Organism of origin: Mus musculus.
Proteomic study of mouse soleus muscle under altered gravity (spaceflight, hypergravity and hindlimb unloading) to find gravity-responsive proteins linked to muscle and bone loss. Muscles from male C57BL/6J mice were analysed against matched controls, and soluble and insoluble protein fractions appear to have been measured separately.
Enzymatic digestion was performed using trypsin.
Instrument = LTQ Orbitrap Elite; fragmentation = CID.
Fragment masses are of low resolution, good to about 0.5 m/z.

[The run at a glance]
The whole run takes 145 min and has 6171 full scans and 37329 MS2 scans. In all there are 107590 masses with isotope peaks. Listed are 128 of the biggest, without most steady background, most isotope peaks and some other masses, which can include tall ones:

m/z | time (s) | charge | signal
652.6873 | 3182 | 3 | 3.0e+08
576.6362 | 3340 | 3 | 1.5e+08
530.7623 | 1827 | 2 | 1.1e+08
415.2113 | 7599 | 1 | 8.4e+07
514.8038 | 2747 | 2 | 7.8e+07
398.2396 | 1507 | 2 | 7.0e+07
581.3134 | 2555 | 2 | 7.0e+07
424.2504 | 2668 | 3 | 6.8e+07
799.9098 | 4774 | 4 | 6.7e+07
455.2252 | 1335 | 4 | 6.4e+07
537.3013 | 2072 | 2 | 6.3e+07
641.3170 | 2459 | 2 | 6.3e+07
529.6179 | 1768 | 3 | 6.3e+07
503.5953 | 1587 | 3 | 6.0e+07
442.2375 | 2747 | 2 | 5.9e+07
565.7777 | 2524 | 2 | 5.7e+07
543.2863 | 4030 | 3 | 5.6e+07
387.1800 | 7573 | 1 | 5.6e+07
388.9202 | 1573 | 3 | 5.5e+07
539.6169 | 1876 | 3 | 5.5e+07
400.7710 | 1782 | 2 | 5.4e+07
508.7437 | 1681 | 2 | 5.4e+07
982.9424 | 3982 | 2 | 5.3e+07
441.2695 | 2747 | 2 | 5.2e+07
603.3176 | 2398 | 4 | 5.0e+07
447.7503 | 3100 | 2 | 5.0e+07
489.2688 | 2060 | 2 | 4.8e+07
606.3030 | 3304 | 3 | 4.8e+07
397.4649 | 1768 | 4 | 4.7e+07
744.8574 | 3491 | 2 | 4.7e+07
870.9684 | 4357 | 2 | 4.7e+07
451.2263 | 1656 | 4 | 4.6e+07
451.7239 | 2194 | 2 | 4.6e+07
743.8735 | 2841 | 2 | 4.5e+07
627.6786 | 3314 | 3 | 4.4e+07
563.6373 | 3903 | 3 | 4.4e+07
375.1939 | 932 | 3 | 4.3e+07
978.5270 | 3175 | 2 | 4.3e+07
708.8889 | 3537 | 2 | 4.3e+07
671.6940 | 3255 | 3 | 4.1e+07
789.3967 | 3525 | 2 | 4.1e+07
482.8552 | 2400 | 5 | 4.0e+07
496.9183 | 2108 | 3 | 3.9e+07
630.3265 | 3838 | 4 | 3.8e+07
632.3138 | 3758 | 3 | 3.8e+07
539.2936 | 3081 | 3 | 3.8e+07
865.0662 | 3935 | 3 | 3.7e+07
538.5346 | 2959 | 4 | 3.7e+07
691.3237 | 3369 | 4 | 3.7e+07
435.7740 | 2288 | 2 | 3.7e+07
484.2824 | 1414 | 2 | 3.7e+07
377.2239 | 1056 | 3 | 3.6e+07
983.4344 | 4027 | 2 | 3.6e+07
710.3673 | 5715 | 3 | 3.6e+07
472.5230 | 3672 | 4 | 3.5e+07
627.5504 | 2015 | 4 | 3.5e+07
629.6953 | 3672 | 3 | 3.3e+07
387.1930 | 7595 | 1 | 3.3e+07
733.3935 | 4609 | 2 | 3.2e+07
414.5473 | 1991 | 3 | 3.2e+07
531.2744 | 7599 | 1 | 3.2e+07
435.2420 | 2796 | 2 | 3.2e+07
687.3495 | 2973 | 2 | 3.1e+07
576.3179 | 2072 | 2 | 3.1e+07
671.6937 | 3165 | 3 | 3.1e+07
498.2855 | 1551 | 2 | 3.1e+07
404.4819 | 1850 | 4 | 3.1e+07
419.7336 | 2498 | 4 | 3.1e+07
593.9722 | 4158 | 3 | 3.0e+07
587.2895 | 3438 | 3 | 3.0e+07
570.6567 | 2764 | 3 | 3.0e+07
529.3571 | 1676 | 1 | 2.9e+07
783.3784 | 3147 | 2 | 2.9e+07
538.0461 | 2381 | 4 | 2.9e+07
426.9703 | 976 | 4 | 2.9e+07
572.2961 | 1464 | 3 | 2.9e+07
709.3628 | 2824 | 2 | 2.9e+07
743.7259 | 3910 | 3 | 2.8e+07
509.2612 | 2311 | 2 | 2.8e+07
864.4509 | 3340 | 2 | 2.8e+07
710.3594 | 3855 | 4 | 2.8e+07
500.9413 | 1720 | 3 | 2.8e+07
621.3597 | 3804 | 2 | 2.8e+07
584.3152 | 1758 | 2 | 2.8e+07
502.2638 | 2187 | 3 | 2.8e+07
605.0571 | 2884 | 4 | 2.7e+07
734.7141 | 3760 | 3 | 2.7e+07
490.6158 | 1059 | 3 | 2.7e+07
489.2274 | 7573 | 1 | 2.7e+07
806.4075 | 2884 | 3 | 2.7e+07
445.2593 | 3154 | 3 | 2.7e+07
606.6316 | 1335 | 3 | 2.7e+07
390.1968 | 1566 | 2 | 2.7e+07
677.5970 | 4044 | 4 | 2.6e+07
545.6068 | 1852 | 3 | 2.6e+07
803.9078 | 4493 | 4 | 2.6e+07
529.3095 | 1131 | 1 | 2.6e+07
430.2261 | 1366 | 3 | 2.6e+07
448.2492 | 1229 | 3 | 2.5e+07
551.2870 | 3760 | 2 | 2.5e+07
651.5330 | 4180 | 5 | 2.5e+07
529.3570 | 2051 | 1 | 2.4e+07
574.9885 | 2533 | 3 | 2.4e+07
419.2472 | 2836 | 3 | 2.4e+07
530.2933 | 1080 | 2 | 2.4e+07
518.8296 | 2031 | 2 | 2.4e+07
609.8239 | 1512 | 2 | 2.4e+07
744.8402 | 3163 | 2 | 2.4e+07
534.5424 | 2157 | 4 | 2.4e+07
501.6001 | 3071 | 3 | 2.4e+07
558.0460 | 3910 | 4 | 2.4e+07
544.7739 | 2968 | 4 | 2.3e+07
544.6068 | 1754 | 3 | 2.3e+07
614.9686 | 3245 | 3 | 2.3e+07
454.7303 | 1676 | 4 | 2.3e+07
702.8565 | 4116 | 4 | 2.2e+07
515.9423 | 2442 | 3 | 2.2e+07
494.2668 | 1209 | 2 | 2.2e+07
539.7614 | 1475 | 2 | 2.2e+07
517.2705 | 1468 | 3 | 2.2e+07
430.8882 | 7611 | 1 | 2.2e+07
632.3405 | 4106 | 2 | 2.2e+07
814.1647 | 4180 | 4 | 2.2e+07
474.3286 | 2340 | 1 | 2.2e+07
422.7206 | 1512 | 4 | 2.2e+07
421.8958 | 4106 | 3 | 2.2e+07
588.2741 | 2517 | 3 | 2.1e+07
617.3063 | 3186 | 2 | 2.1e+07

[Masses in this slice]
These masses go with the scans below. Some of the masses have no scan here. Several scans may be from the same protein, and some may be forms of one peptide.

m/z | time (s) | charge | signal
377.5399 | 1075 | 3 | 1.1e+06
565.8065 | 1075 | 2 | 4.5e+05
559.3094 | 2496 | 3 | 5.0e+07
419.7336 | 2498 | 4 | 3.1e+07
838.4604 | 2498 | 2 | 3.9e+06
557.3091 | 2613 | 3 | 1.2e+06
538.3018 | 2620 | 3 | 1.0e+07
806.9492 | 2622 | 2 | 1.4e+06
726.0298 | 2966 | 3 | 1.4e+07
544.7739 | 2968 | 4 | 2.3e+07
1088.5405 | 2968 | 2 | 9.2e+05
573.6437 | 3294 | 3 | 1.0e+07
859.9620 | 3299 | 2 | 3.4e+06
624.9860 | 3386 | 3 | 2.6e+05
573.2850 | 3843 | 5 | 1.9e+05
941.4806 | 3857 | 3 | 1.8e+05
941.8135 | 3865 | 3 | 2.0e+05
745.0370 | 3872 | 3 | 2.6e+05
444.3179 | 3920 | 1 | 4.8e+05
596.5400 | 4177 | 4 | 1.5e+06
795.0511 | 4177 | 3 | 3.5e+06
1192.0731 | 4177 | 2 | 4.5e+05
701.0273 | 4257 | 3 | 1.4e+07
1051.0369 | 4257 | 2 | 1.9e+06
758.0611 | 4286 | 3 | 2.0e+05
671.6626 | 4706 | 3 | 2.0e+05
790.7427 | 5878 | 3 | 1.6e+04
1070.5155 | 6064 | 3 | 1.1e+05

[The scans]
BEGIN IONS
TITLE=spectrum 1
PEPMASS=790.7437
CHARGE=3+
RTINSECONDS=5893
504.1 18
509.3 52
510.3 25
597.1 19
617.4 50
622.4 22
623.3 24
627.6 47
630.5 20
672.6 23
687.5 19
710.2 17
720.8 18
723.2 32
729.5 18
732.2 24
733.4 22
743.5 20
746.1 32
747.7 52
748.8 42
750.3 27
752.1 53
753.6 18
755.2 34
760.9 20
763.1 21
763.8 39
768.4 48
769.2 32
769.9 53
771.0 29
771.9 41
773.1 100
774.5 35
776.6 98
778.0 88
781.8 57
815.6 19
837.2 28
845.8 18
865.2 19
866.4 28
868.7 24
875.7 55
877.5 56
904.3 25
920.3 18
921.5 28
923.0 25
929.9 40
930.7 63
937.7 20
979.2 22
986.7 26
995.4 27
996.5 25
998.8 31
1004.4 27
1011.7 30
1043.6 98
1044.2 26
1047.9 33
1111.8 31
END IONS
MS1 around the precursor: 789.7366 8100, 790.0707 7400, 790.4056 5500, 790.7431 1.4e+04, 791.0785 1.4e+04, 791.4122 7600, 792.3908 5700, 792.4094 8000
Candidate: [+43.0058]-IKELQARIEELEEEIEAER
ID confidence: outside chance, 35%
Next best: [+43.0058]-LKELQARIEELEEELEAER (outside chance, 35%); IK[+43.0058]ELQARIEELEEEIEAER (outside chance, 15%)
Fragment assignments (first sequence): 504.1 y4+; 617.4 y5+; 627.6 b10++; 868.7 b14-H2O++; 875.7 y7+; 877.5 b14++; 923.0 y15++; 979.2 y16++; 998.8 b16++; 1004.4 y8+; 1043.6 y17++

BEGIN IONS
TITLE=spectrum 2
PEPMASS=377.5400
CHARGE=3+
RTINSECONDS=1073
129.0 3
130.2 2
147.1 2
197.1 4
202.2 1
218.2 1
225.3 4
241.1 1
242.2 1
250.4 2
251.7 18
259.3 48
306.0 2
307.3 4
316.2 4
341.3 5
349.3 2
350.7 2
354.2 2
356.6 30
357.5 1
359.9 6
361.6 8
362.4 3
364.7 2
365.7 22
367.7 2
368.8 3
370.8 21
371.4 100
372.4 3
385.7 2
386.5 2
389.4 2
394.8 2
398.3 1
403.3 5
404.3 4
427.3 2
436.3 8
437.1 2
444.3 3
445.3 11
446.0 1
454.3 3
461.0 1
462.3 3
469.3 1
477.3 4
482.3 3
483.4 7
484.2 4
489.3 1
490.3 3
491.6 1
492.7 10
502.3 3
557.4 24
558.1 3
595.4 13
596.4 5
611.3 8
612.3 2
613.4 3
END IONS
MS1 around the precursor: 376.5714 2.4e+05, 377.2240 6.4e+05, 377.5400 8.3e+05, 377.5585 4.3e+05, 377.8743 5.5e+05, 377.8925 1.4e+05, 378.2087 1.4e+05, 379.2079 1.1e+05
Candidate: QLEEEVK[+57.0215]AK
ID confidence: probable, 90%
Fragment assignments: 251.7 y4++; 316.2 y5++; 403.3 y3+; 445.3 y7++; 492.7 b8++ or y8-H2O++

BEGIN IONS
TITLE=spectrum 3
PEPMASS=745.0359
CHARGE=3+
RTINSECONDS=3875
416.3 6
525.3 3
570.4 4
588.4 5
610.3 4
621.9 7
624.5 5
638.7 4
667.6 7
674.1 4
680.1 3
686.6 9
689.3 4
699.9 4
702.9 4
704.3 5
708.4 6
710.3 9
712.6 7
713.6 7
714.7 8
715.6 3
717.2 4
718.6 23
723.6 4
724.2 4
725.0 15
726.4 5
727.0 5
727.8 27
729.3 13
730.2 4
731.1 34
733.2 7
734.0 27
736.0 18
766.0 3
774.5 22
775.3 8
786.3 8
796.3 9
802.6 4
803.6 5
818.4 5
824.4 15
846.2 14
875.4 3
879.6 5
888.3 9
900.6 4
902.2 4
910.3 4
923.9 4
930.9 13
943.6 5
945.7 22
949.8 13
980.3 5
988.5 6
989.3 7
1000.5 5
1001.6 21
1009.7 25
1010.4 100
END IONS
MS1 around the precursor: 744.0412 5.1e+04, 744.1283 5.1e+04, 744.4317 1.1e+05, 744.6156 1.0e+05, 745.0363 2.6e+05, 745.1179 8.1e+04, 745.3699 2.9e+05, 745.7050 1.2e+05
Candidate: TLEDQVSELKSK[+57.0215]EEEQQR
ID confidence: outside chance, 35%
Next best: TLEDQVSELK[+57.0215]SKEEEQQR (outside chance, 30%); TLEDQVSE[+57.0215]LKSKEEEQQR (outside chance, 5%); none of these (outside chance, 30%)
Fragment assignments (first sequence): 689.3 y5+; 731.1 y11++; 774.5 y12++; 818.4 y6+; 888.3 y14++; 945.7 y15++; 1010.4 y16++

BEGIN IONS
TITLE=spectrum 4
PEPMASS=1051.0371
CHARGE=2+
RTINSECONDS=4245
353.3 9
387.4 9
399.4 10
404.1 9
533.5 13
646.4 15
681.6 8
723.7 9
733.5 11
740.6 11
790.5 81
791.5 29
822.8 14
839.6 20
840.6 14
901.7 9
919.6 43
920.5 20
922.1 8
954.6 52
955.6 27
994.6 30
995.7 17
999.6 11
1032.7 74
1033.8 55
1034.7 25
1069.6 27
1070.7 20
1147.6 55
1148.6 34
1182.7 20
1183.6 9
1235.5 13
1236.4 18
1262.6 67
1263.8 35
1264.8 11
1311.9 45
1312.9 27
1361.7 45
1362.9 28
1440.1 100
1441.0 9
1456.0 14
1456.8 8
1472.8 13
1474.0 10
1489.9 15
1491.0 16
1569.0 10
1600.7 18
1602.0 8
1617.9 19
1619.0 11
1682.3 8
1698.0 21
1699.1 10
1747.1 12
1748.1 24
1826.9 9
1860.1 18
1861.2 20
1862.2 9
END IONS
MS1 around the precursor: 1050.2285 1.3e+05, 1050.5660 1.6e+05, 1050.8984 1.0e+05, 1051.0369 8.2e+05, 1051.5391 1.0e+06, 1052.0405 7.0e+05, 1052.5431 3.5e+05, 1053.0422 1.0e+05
Candidate: IKLEQQVDDLEGSLEQEK
ID confidence: secure, 99%
Fragment assignments: 646.4 y5+; 681.6 y12++; 733.5 y6+; 740.6 b6+; 790.5 y7+; 791.5 y7+ iso1; 839.6 b7+; 840.6 b7+ iso1; 919.6 y8+; 920.5 y8+ iso1; 954.6 b8+; 955.6 b8+ iso1; 994.6 y17++; 1032.7 y9+; 1033.8 y9+ iso1; 1069.6 b9+; 1070.7 b9+ iso1; 1147.6 y10+; 1148.6 y10+ iso1; 1182.7 b10+; 1183.6 b10+ iso1; 1262.6 y11+; 1263.8 y11+ iso1; 1311.9 b11+; 1312.9 b11+ iso1; 1361.7 y12+; 1362.9 y12+ iso1; 1472.8 y13-NH3+; 1474.0 y13-NH3+ iso1; 1489.9 y13+; 1491.0 y13+ iso1; 1569.0 b14+; 1617.9 y14+; 1619.0 y14+ iso1; 1698.0 b15+; 1699.1 b15+ iso1

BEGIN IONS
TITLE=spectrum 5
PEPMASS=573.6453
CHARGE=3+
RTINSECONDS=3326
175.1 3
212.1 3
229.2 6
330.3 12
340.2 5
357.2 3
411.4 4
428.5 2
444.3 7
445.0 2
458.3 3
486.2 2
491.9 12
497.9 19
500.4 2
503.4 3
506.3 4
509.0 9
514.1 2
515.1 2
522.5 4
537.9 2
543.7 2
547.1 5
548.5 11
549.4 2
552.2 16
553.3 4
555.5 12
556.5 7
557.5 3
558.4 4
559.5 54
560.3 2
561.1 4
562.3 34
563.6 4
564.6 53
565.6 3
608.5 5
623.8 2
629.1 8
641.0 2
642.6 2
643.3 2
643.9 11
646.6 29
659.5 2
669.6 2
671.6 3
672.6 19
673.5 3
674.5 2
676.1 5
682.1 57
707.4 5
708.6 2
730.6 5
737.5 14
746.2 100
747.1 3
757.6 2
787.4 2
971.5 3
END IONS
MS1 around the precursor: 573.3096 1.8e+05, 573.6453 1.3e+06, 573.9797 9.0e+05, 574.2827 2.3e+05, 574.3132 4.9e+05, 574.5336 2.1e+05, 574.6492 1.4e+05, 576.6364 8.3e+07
Candidate: [+43.0058]-GKQAFTQQIEELKR
ID confidence: uncertain, 45%
Next best: GK[+43.0058]QAFTQQIEELKR (uncertain, 45%)
Fragment assignments (first sequence): 175.1 y1+; 212.1 b2-NH3+; 229.2 b2+; 340.2 b3-NH3+; 357.2 b3+; 497.9 y12+++; 522.5 y8++; 558.4 b5-NH3+; 646.6 y10++; 682.1 y11++; 746.2 y12++; 787.4 y6+

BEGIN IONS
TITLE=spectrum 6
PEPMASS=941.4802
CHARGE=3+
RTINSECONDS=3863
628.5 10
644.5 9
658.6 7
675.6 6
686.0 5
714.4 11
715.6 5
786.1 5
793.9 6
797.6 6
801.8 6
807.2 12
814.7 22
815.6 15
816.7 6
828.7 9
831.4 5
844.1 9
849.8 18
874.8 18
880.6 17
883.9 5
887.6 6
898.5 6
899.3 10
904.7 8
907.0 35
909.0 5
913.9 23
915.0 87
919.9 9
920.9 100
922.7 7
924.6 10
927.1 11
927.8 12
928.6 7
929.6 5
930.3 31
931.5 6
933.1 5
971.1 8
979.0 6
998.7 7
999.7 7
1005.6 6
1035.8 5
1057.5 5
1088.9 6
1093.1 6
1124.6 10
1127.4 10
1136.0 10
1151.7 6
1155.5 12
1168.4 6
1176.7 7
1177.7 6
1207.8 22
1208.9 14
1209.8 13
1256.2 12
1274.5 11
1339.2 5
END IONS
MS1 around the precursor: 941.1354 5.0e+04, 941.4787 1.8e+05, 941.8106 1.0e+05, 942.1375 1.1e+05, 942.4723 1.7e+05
Candidate: EFEM[+15.9949]SNLQSKIEDEQAIGIQLQKK
ID confidence: probable, 90%
Fragment assignments: 628.5 y11++; 644.5 y5+; 686.0 y12++; 797.6 y7-NH3+; 807.2 y14++; 814.7 y7+; 815.6 y7+ iso1; 849.8 y22+++; 927.8 y8+; 928.6 y8+ iso1; 998.7 y9+; 1136.0 y20++

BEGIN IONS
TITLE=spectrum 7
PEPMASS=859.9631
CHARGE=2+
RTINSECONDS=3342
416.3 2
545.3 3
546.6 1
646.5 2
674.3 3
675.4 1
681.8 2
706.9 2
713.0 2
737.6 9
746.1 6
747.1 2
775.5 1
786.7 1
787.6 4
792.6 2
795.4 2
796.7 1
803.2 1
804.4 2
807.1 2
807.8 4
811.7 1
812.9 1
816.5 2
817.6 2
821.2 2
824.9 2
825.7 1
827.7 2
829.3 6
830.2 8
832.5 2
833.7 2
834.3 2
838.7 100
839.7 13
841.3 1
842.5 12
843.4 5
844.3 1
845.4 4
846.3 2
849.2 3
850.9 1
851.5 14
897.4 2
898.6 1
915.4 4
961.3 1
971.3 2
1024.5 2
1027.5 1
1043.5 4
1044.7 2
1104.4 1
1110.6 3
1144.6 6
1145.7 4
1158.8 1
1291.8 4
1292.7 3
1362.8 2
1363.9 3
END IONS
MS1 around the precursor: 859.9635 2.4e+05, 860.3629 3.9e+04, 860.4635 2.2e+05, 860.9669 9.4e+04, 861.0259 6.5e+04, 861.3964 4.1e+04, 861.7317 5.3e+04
Candidate: [+43.0058]-GKQAFTQQIEELKR
ID confidence: favoured, 70%
Next best: GK[+43.0058]QAFTQQIEELKR (outside chance, 20%)
Fragment assignments (first sequence): 545.3 y4+; 674.3 y5+; 675.4 y5+ iso1; 746.1 y12++; 1043.5 y8+; 1044.7 y8+ iso1; 1144.6 y9+; 1145.7 y9+ iso1; 1291.8 y10+; 1292.7 y10+ iso1; 1362.8 y11+

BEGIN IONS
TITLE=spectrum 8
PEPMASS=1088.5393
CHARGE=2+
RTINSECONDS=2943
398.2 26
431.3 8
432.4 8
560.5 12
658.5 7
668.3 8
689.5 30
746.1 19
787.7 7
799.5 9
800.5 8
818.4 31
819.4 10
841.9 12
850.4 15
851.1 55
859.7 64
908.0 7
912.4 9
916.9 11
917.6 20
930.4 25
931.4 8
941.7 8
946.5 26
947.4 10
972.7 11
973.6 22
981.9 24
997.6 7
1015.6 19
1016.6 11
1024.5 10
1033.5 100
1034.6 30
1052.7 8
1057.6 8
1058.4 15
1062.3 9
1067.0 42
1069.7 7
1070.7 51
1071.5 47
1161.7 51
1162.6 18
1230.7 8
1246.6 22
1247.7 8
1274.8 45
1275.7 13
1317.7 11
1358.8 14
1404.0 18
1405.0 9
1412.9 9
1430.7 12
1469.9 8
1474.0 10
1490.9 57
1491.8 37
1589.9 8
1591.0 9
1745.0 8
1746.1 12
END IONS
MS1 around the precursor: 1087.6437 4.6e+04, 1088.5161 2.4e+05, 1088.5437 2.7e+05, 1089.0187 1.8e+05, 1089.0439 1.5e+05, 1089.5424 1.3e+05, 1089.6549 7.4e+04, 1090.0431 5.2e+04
Candidate: TLEDQVSELKSKEEEQQR
ID confidence: secure, 99%
Fragment assignments: 431.3 y3+; 560.5 y4+; 658.5 a6+; 668.3 b6-H2O+; 689.5 y5+; 746.1 y12++; 818.4 y6+; 819.4 y6+ iso1; 859.7 y14++; 908.0 y15-H2O++; 946.5 y7+; 947.4 y7+ iso1; 972.7 y16-H2O++; 981.9 y16++; 997.6 b9-H2O+; 1015.6 b9+; 1033.5 y8+; 1034.6 y8+ iso1; 1161.7 y9+; 1162.6 y9+ iso1; 1230.7 b11+; 1274.8 y10+; 1275.7 y10+ iso1; 1358.8 b12+; 1469.9 b13-H2O+; 1490.9 y12+; 1491.8 y12+ iso1; 1589.9 y13+; 1591.0 y13+ iso1; 1746.1 b15+

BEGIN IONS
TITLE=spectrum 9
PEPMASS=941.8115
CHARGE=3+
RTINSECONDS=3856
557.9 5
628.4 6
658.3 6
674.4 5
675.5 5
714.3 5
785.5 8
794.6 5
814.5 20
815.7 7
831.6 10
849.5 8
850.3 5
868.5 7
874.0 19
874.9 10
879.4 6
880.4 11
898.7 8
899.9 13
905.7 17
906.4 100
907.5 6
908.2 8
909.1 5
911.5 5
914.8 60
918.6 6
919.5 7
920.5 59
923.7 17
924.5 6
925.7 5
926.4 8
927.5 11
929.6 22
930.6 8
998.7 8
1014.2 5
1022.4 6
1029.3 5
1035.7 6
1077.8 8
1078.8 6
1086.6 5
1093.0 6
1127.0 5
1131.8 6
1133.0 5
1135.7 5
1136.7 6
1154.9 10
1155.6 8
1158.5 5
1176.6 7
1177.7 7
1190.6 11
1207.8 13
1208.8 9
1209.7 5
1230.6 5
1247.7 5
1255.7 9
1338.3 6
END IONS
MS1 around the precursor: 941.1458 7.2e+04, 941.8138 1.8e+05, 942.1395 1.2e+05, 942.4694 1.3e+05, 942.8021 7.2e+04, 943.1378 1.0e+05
Candidate: EFEM[+15.9949]SNLQSKIEDEQAIGIQLQKK at M+1
ID confidence: uncertain, 55%
Next best: EFEM[+15.9949]SN[+0.9840]LQSKIEDEQAIGIQLQKK (outside chance, 15%); EFEM[+15.9949]SNLQ[+0.9840]SKIEDEQAIGIQLQKK (outside chance, 10%); none of these (outside chance, 20%)
Fragment assignments (first sequence): 814.5 y7+; 815.7 y7+ iso1; 905.7 y16-H2O++; 914.8 y16++; 927.5 y8+; 998.7 y9+; 1135.7 y20++; 1255.7 y11+

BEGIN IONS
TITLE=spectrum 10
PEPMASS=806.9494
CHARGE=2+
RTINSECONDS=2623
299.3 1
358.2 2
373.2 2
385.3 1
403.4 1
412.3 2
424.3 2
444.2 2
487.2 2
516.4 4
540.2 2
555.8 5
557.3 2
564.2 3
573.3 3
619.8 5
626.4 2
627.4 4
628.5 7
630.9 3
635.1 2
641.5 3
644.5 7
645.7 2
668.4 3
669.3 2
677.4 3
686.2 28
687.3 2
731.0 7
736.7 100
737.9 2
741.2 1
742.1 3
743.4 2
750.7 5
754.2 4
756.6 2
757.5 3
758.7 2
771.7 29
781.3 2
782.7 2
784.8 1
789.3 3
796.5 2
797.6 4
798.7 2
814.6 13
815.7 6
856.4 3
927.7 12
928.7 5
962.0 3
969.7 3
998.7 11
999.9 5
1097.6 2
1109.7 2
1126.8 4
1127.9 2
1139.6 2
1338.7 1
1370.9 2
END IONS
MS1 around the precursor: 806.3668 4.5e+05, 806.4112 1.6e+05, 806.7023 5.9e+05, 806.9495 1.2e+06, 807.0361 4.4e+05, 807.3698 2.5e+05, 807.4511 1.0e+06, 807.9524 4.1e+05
Compared with scan 6, this peptide measures about 1209.53 Da lighter. Recurring here: that scan's y5+, y7+, y8+, y9+ and y11++.
Candidate: IEDEQAIGIQLQKK
ID confidence: secure, 99%
Fragment assignments: 358.2 b3+; 487.2 b4+; 516.4 y4+; 627.4 y5-NH3+; 628.5 y11++; 644.5 y5+; 668.4 b6-H2O+; 686.2 b6+ or y12++; 757.5 y6+; 758.7 y6+ iso1; 797.6 y7-NH3+; 798.7 y7-NH3+ iso1; 814.6 y7+; 815.7 y7+ iso1; 856.4 b8+; 927.7 y8+; 928.7 y8+ iso1; 998.7 y9+; 999.9 y9+ iso1; 1097.6 b10+; 1109.7 y10-NH3+; 1126.8 y10+; 1127.9 y10+ iso1; 1338.7 b12+; 1370.9 y12+

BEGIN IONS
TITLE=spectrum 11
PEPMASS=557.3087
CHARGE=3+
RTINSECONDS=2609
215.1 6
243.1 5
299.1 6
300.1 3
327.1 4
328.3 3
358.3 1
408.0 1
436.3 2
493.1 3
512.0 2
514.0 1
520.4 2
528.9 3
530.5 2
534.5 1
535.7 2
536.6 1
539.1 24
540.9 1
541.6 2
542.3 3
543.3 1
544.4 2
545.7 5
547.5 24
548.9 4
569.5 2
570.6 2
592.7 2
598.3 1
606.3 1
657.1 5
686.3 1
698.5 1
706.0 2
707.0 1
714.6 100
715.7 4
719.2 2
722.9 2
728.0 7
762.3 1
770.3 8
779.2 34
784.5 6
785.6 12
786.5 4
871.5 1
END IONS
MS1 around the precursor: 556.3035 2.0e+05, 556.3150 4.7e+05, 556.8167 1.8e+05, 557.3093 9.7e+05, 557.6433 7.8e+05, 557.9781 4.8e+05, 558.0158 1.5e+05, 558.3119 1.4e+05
Candidate: IEDEQAIGIQLQK[+57.0215]K
ID confidence: uncertain, 60%
Next best: none of these (uncertain, 40%)
Fragment assignments: 215.1 a2+; 243.1 b2+; 493.1 y8++; 657.1 y11++; 714.6 y12++; 779.2 y13++

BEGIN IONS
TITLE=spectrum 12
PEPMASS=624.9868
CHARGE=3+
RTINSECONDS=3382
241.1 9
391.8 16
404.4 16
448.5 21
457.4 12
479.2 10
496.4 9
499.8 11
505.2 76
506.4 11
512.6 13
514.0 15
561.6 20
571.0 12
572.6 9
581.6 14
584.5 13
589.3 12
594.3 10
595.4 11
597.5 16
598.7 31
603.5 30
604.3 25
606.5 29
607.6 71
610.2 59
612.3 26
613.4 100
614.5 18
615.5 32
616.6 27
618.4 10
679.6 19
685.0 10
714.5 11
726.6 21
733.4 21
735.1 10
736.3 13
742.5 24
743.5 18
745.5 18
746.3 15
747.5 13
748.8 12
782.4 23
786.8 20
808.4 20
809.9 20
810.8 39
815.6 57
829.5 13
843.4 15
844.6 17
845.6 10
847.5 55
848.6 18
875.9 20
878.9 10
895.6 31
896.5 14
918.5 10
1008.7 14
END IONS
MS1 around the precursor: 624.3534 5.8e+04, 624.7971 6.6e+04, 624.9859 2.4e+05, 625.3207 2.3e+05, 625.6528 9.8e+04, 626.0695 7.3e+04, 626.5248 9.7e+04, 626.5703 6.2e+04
Candidate: EEEQQRLINDLTTQR
ID confidence: secure, 99%
Fragment assignments: 241.1 b2-H2O+; 404.4 y3+; 457.4 b7++; 505.2 y4+; 514.0 b8++; 571.0 b9++; 615.5 y10++; 618.4 y5+; 679.6 y11++; 685.0 b11++; 733.4 y6+; 782.4 b6-H2O+; 808.4 y13++; 847.5 y7+; 848.6 y7+ iso1

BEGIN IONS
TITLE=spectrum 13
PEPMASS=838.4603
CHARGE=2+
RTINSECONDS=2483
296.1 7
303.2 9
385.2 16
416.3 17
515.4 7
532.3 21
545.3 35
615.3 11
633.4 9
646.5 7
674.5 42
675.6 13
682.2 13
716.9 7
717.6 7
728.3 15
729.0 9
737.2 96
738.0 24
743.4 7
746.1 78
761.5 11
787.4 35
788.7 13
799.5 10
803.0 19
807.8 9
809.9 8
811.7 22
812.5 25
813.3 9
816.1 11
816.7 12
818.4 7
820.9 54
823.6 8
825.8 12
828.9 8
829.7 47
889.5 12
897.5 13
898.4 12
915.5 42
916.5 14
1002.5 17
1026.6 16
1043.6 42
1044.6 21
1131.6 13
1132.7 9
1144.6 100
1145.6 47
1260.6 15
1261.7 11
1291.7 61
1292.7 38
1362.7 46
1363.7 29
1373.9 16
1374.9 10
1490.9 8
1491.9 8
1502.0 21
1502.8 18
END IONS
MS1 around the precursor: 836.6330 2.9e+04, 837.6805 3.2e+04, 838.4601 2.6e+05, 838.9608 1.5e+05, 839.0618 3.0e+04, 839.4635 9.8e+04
Candidate: GKQAFTQQIEELKR
ID confidence: secure, 99%
Fragment assignments: 296.1 b3-H2O+; 303.2 y2+; 385.2 b4+; 416.3 y3+; 515.4 b5-NH3+; 532.3 b5+; 545.3 y4+; 615.3 b6-H2O+; 633.4 b6+; 646.5 y10++; 674.5 y5+; 675.6 y5+ iso1; 743.4 b7-H2O+; 746.1 y12++; 787.4 y6+; 809.9 y13++; 829.7 p-H2O++; 889.5 b8+; 897.5 y7-H2O+; 915.5 y7+; 916.5 y7+ iso1; 1002.5 b9+; 1026.6 y8-NH3+; 1043.6 y8+; 1044.6 y8+ iso1; 1131.6 b10+; 1132.7 b10+ iso1; 1144.6 y9+; 1145.6 y9+ iso1; 1260.6 b11+; 1261.7 b11+ iso1; 1291.7 y10+; 1292.7 y10+ iso1; 1362.7 y11+; 1363.7 y11+ iso1; 1490.9 y12+; 1491.9 y12+ iso1

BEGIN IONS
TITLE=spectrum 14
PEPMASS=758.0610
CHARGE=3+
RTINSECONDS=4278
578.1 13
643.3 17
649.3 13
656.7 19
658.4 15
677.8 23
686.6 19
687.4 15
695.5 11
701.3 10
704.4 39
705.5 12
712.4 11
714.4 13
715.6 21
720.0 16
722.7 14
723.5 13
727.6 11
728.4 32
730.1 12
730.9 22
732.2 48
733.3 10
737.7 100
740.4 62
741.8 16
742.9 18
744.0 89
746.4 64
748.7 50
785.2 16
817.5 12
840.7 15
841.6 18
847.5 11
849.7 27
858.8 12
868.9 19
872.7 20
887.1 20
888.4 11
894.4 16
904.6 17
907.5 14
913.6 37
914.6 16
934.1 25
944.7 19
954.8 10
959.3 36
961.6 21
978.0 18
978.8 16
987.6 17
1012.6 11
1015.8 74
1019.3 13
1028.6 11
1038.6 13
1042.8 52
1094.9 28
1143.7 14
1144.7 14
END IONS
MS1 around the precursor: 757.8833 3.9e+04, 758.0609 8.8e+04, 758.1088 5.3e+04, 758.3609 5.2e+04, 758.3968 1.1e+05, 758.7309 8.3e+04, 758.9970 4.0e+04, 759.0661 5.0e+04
Relative to scan 4, the neutral mass is about 171.10 Da heavier. The peaks in common include that scan's b6+. Moved by the same mass: scan 4's y5+ to 817.5 (y6+ here), y7+ to 961.6 (y8+ here).
Candidate: IKLEQQVDDLEGSLEQEK[+43.0058]K
ID confidence: probable, 85%
Next best: none of these (outside chance, 15%)
Fragment assignments: 656.7 b11++; 704.4 y5+; 705.5 y5+ iso1; 728.4 b13++; 740.4 b6+; 785.2 b14++; 817.5 y6+; 849.7 b15++; 904.6 y7+ or b16-H2O++; 913.6 b16++; 959.3 y16++; 961.6 y8+; 978.0 b17++; 1015.8 y17++

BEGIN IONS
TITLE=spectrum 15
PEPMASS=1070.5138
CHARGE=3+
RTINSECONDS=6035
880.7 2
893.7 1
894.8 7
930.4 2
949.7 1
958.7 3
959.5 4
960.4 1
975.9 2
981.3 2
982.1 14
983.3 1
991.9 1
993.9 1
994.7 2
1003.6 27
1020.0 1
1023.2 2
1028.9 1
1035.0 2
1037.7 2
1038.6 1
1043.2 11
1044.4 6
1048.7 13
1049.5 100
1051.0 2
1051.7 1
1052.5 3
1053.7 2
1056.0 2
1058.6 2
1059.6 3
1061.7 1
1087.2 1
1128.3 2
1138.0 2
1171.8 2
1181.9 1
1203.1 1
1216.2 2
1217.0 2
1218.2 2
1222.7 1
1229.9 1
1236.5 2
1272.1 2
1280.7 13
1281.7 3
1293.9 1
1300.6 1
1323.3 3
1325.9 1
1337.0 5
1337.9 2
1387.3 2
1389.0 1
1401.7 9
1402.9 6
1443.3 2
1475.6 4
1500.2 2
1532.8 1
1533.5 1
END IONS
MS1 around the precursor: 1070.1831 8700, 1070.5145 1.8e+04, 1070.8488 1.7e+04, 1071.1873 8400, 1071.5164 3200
Candidate: SDLSRELEEISERLEEAGGATSAQ[+0.9840]IEM[+15.9949]NK
ID confidence: outside chance, 35%
Next best: SDLSRELEEISERLEEAGGATSAQIEM[+15.9949]NK at M+1 (outside chance, 30%); SDLSRELEEISER[+0.9840]LEEAGGATSAQIEM[+15.9949]NK (outside chance, 10%); none of these (outside chance, 25%)
Fragment assignments (first sequence): 958.7 b16++; 975.9 y18++; 1003.6 y27+++; 1051.0 b19++; 1059.6 b9+; 1216.2 b23++; 1280.7 b24++; 1401.7 b26++

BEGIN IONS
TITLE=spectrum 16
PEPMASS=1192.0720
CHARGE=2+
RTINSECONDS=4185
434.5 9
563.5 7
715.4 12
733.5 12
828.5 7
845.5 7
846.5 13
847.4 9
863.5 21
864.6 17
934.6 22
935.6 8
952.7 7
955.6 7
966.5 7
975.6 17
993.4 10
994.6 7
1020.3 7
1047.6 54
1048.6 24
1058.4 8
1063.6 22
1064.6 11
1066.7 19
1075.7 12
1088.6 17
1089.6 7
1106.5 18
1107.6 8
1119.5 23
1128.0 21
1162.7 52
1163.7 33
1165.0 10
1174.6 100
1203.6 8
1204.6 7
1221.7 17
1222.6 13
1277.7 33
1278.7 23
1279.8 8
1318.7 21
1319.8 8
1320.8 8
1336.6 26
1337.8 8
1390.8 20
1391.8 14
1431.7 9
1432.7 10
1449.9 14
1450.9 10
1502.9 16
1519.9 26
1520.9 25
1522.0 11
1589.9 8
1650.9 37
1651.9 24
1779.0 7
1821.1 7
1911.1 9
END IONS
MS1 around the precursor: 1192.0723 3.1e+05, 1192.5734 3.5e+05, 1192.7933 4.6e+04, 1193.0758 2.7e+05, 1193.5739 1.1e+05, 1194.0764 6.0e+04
Candidate: EKSEMKMEIDDLASNVETVSK
ID confidence: secure, 99%
Fragment assignments: 434.5 y4+; 563.5 y5+; 715.4 b6-H2O+; 733.5 b6+; 845.5 y8-H2O+; 846.5 b7-H2O+ or y8-NH3+; 863.5 y8+; 934.6 y9+; 935.6 y9+ iso1; 955.6 y17++; 975.6 b17++ or b8-H2O+; 993.4 b8+; 994.6 b8+ iso1; 1020.3 y18++; 1047.6 y10+; 1048.6 y10+ iso1; 1063.6 y19++; 1075.7 b19++; 1088.6 b9-H2O+; 1106.5 b9+; 1107.6 b9+ iso1; 1162.7 y11+; 1163.7 y11+ iso1; 1203.6 b10-H2O+; 1221.7 b10+; 1222.6 b10+ iso1; 1277.7 y12+; 1278.7 y12+ iso1; 1318.7 b11-H2O+; 1336.6 b11+; 1337.8 b11+ iso1; 1390.8 y13+; 1391.8 y13+ iso1; 1431.7 b12-H2O+; 1432.7 b12-NH3+; 1519.9 y14+; 1520.9 y14+ iso1; 1589.9 b14-H2O+; 1650.9 y15+; 1651.9 y15+ iso1; 1779.0 y16+; 1821.1 b16+

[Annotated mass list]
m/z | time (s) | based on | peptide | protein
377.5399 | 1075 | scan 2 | QLEEEVK[+57.0215]AK | Myh2 (or a close relative)
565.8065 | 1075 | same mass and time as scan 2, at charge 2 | QLEEEVK[+57.0215]AK | Myh2 (or a close relative)
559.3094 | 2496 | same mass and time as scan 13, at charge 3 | GKQAFTQQIEELKR | Myh2 (or a close relative)
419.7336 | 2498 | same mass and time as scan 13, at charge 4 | GKQAFTQQIEELKR | Myh2 (or a close relative)
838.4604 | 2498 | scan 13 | GKQAFTQQIEELKR | Myh2 (or a close relative)
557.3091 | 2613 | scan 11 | IEDEQAIGIQLQK[+57.0215]K (uncertain) | Myh2, if the peptide is right
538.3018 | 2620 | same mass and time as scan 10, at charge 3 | IEDEQAIGIQLQKK | Myh2
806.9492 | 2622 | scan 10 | IEDEQAIGIQLQKK | Myh2
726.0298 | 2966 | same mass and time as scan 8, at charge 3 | TLEDQVSELKSKEEEQQR | Myh2 (or a close relative)
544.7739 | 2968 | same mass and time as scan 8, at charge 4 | TLEDQVSELKSKEEEQQR | Myh2 (or a close relative)
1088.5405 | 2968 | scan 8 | TLEDQVSELKSKEEEQQR | Myh2 (or a close relative)
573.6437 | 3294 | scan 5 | [+43.0058]-GKQAFTQQIEELKR (site uncertain) | Myh2 (or a close relative)
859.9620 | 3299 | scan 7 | [+43.0058]-GKQAFTQQIEELKR (site uncertain) | Myh2 (or a close relative)
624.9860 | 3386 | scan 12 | EEEQQRLINDLTTQR | Myh2
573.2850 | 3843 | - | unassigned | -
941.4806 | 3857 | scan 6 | EFEM[+15.9949]SNLQSKIEDEQAIGIQLQKK | Myh2
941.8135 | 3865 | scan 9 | EFEM[+15.9949]SNLQSKIEDEQAIGIQLQKK at M+1 (modification uncertain) | Myh2
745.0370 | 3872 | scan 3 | TLEDQVSELKSK[+57.0215]EEEQQR (only a guess) | Myh2 (or a close relative), if the peptide is right
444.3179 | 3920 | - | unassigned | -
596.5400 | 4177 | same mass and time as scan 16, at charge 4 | EKSEMKMEIDDLASNVETVSK | Myh2
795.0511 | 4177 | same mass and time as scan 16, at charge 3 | EKSEMKMEIDDLASNVETVSK | Myh2
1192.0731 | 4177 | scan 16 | EKSEMKMEIDDLASNVETVSK | Myh2
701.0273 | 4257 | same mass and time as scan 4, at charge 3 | IKLEQQVDDLEGSLEQEK | Myh2 (or a close relative)
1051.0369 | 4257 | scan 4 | IKLEQQVDDLEGSLEQEK | Myh2 (or a close relative)
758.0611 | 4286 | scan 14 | IKLEQQVDDLEGSLEQEK[+43.0058]K | Myh2 (or a close relative)
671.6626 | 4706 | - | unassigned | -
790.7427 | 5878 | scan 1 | [+43.0058]-IKELQARIEELEEEIEAER (site uncertain) | Myh2 (or a close relative)
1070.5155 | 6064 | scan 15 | SDLSRELEEISERLEEAGGATSAQ[+0.9840]IEM[+15.9949]NK (only a guess) | Myh2 (or a close relative), if the peptide is right

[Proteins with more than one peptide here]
- Scans 1, 2, 4, 5, 6, 7, 8, 9, 10, 12, 13, 14 and 16: 10 peptides of Myosin-2 (Myh2, G3UW82). These scans cover residues 1032-1050, 1091-1133, 1227-1247, 1258-1284 and 1311-1333 of its 1942 residues. 6 of the peptides could also come from a close relative. Scans 3, 11 and 15 may belong here too.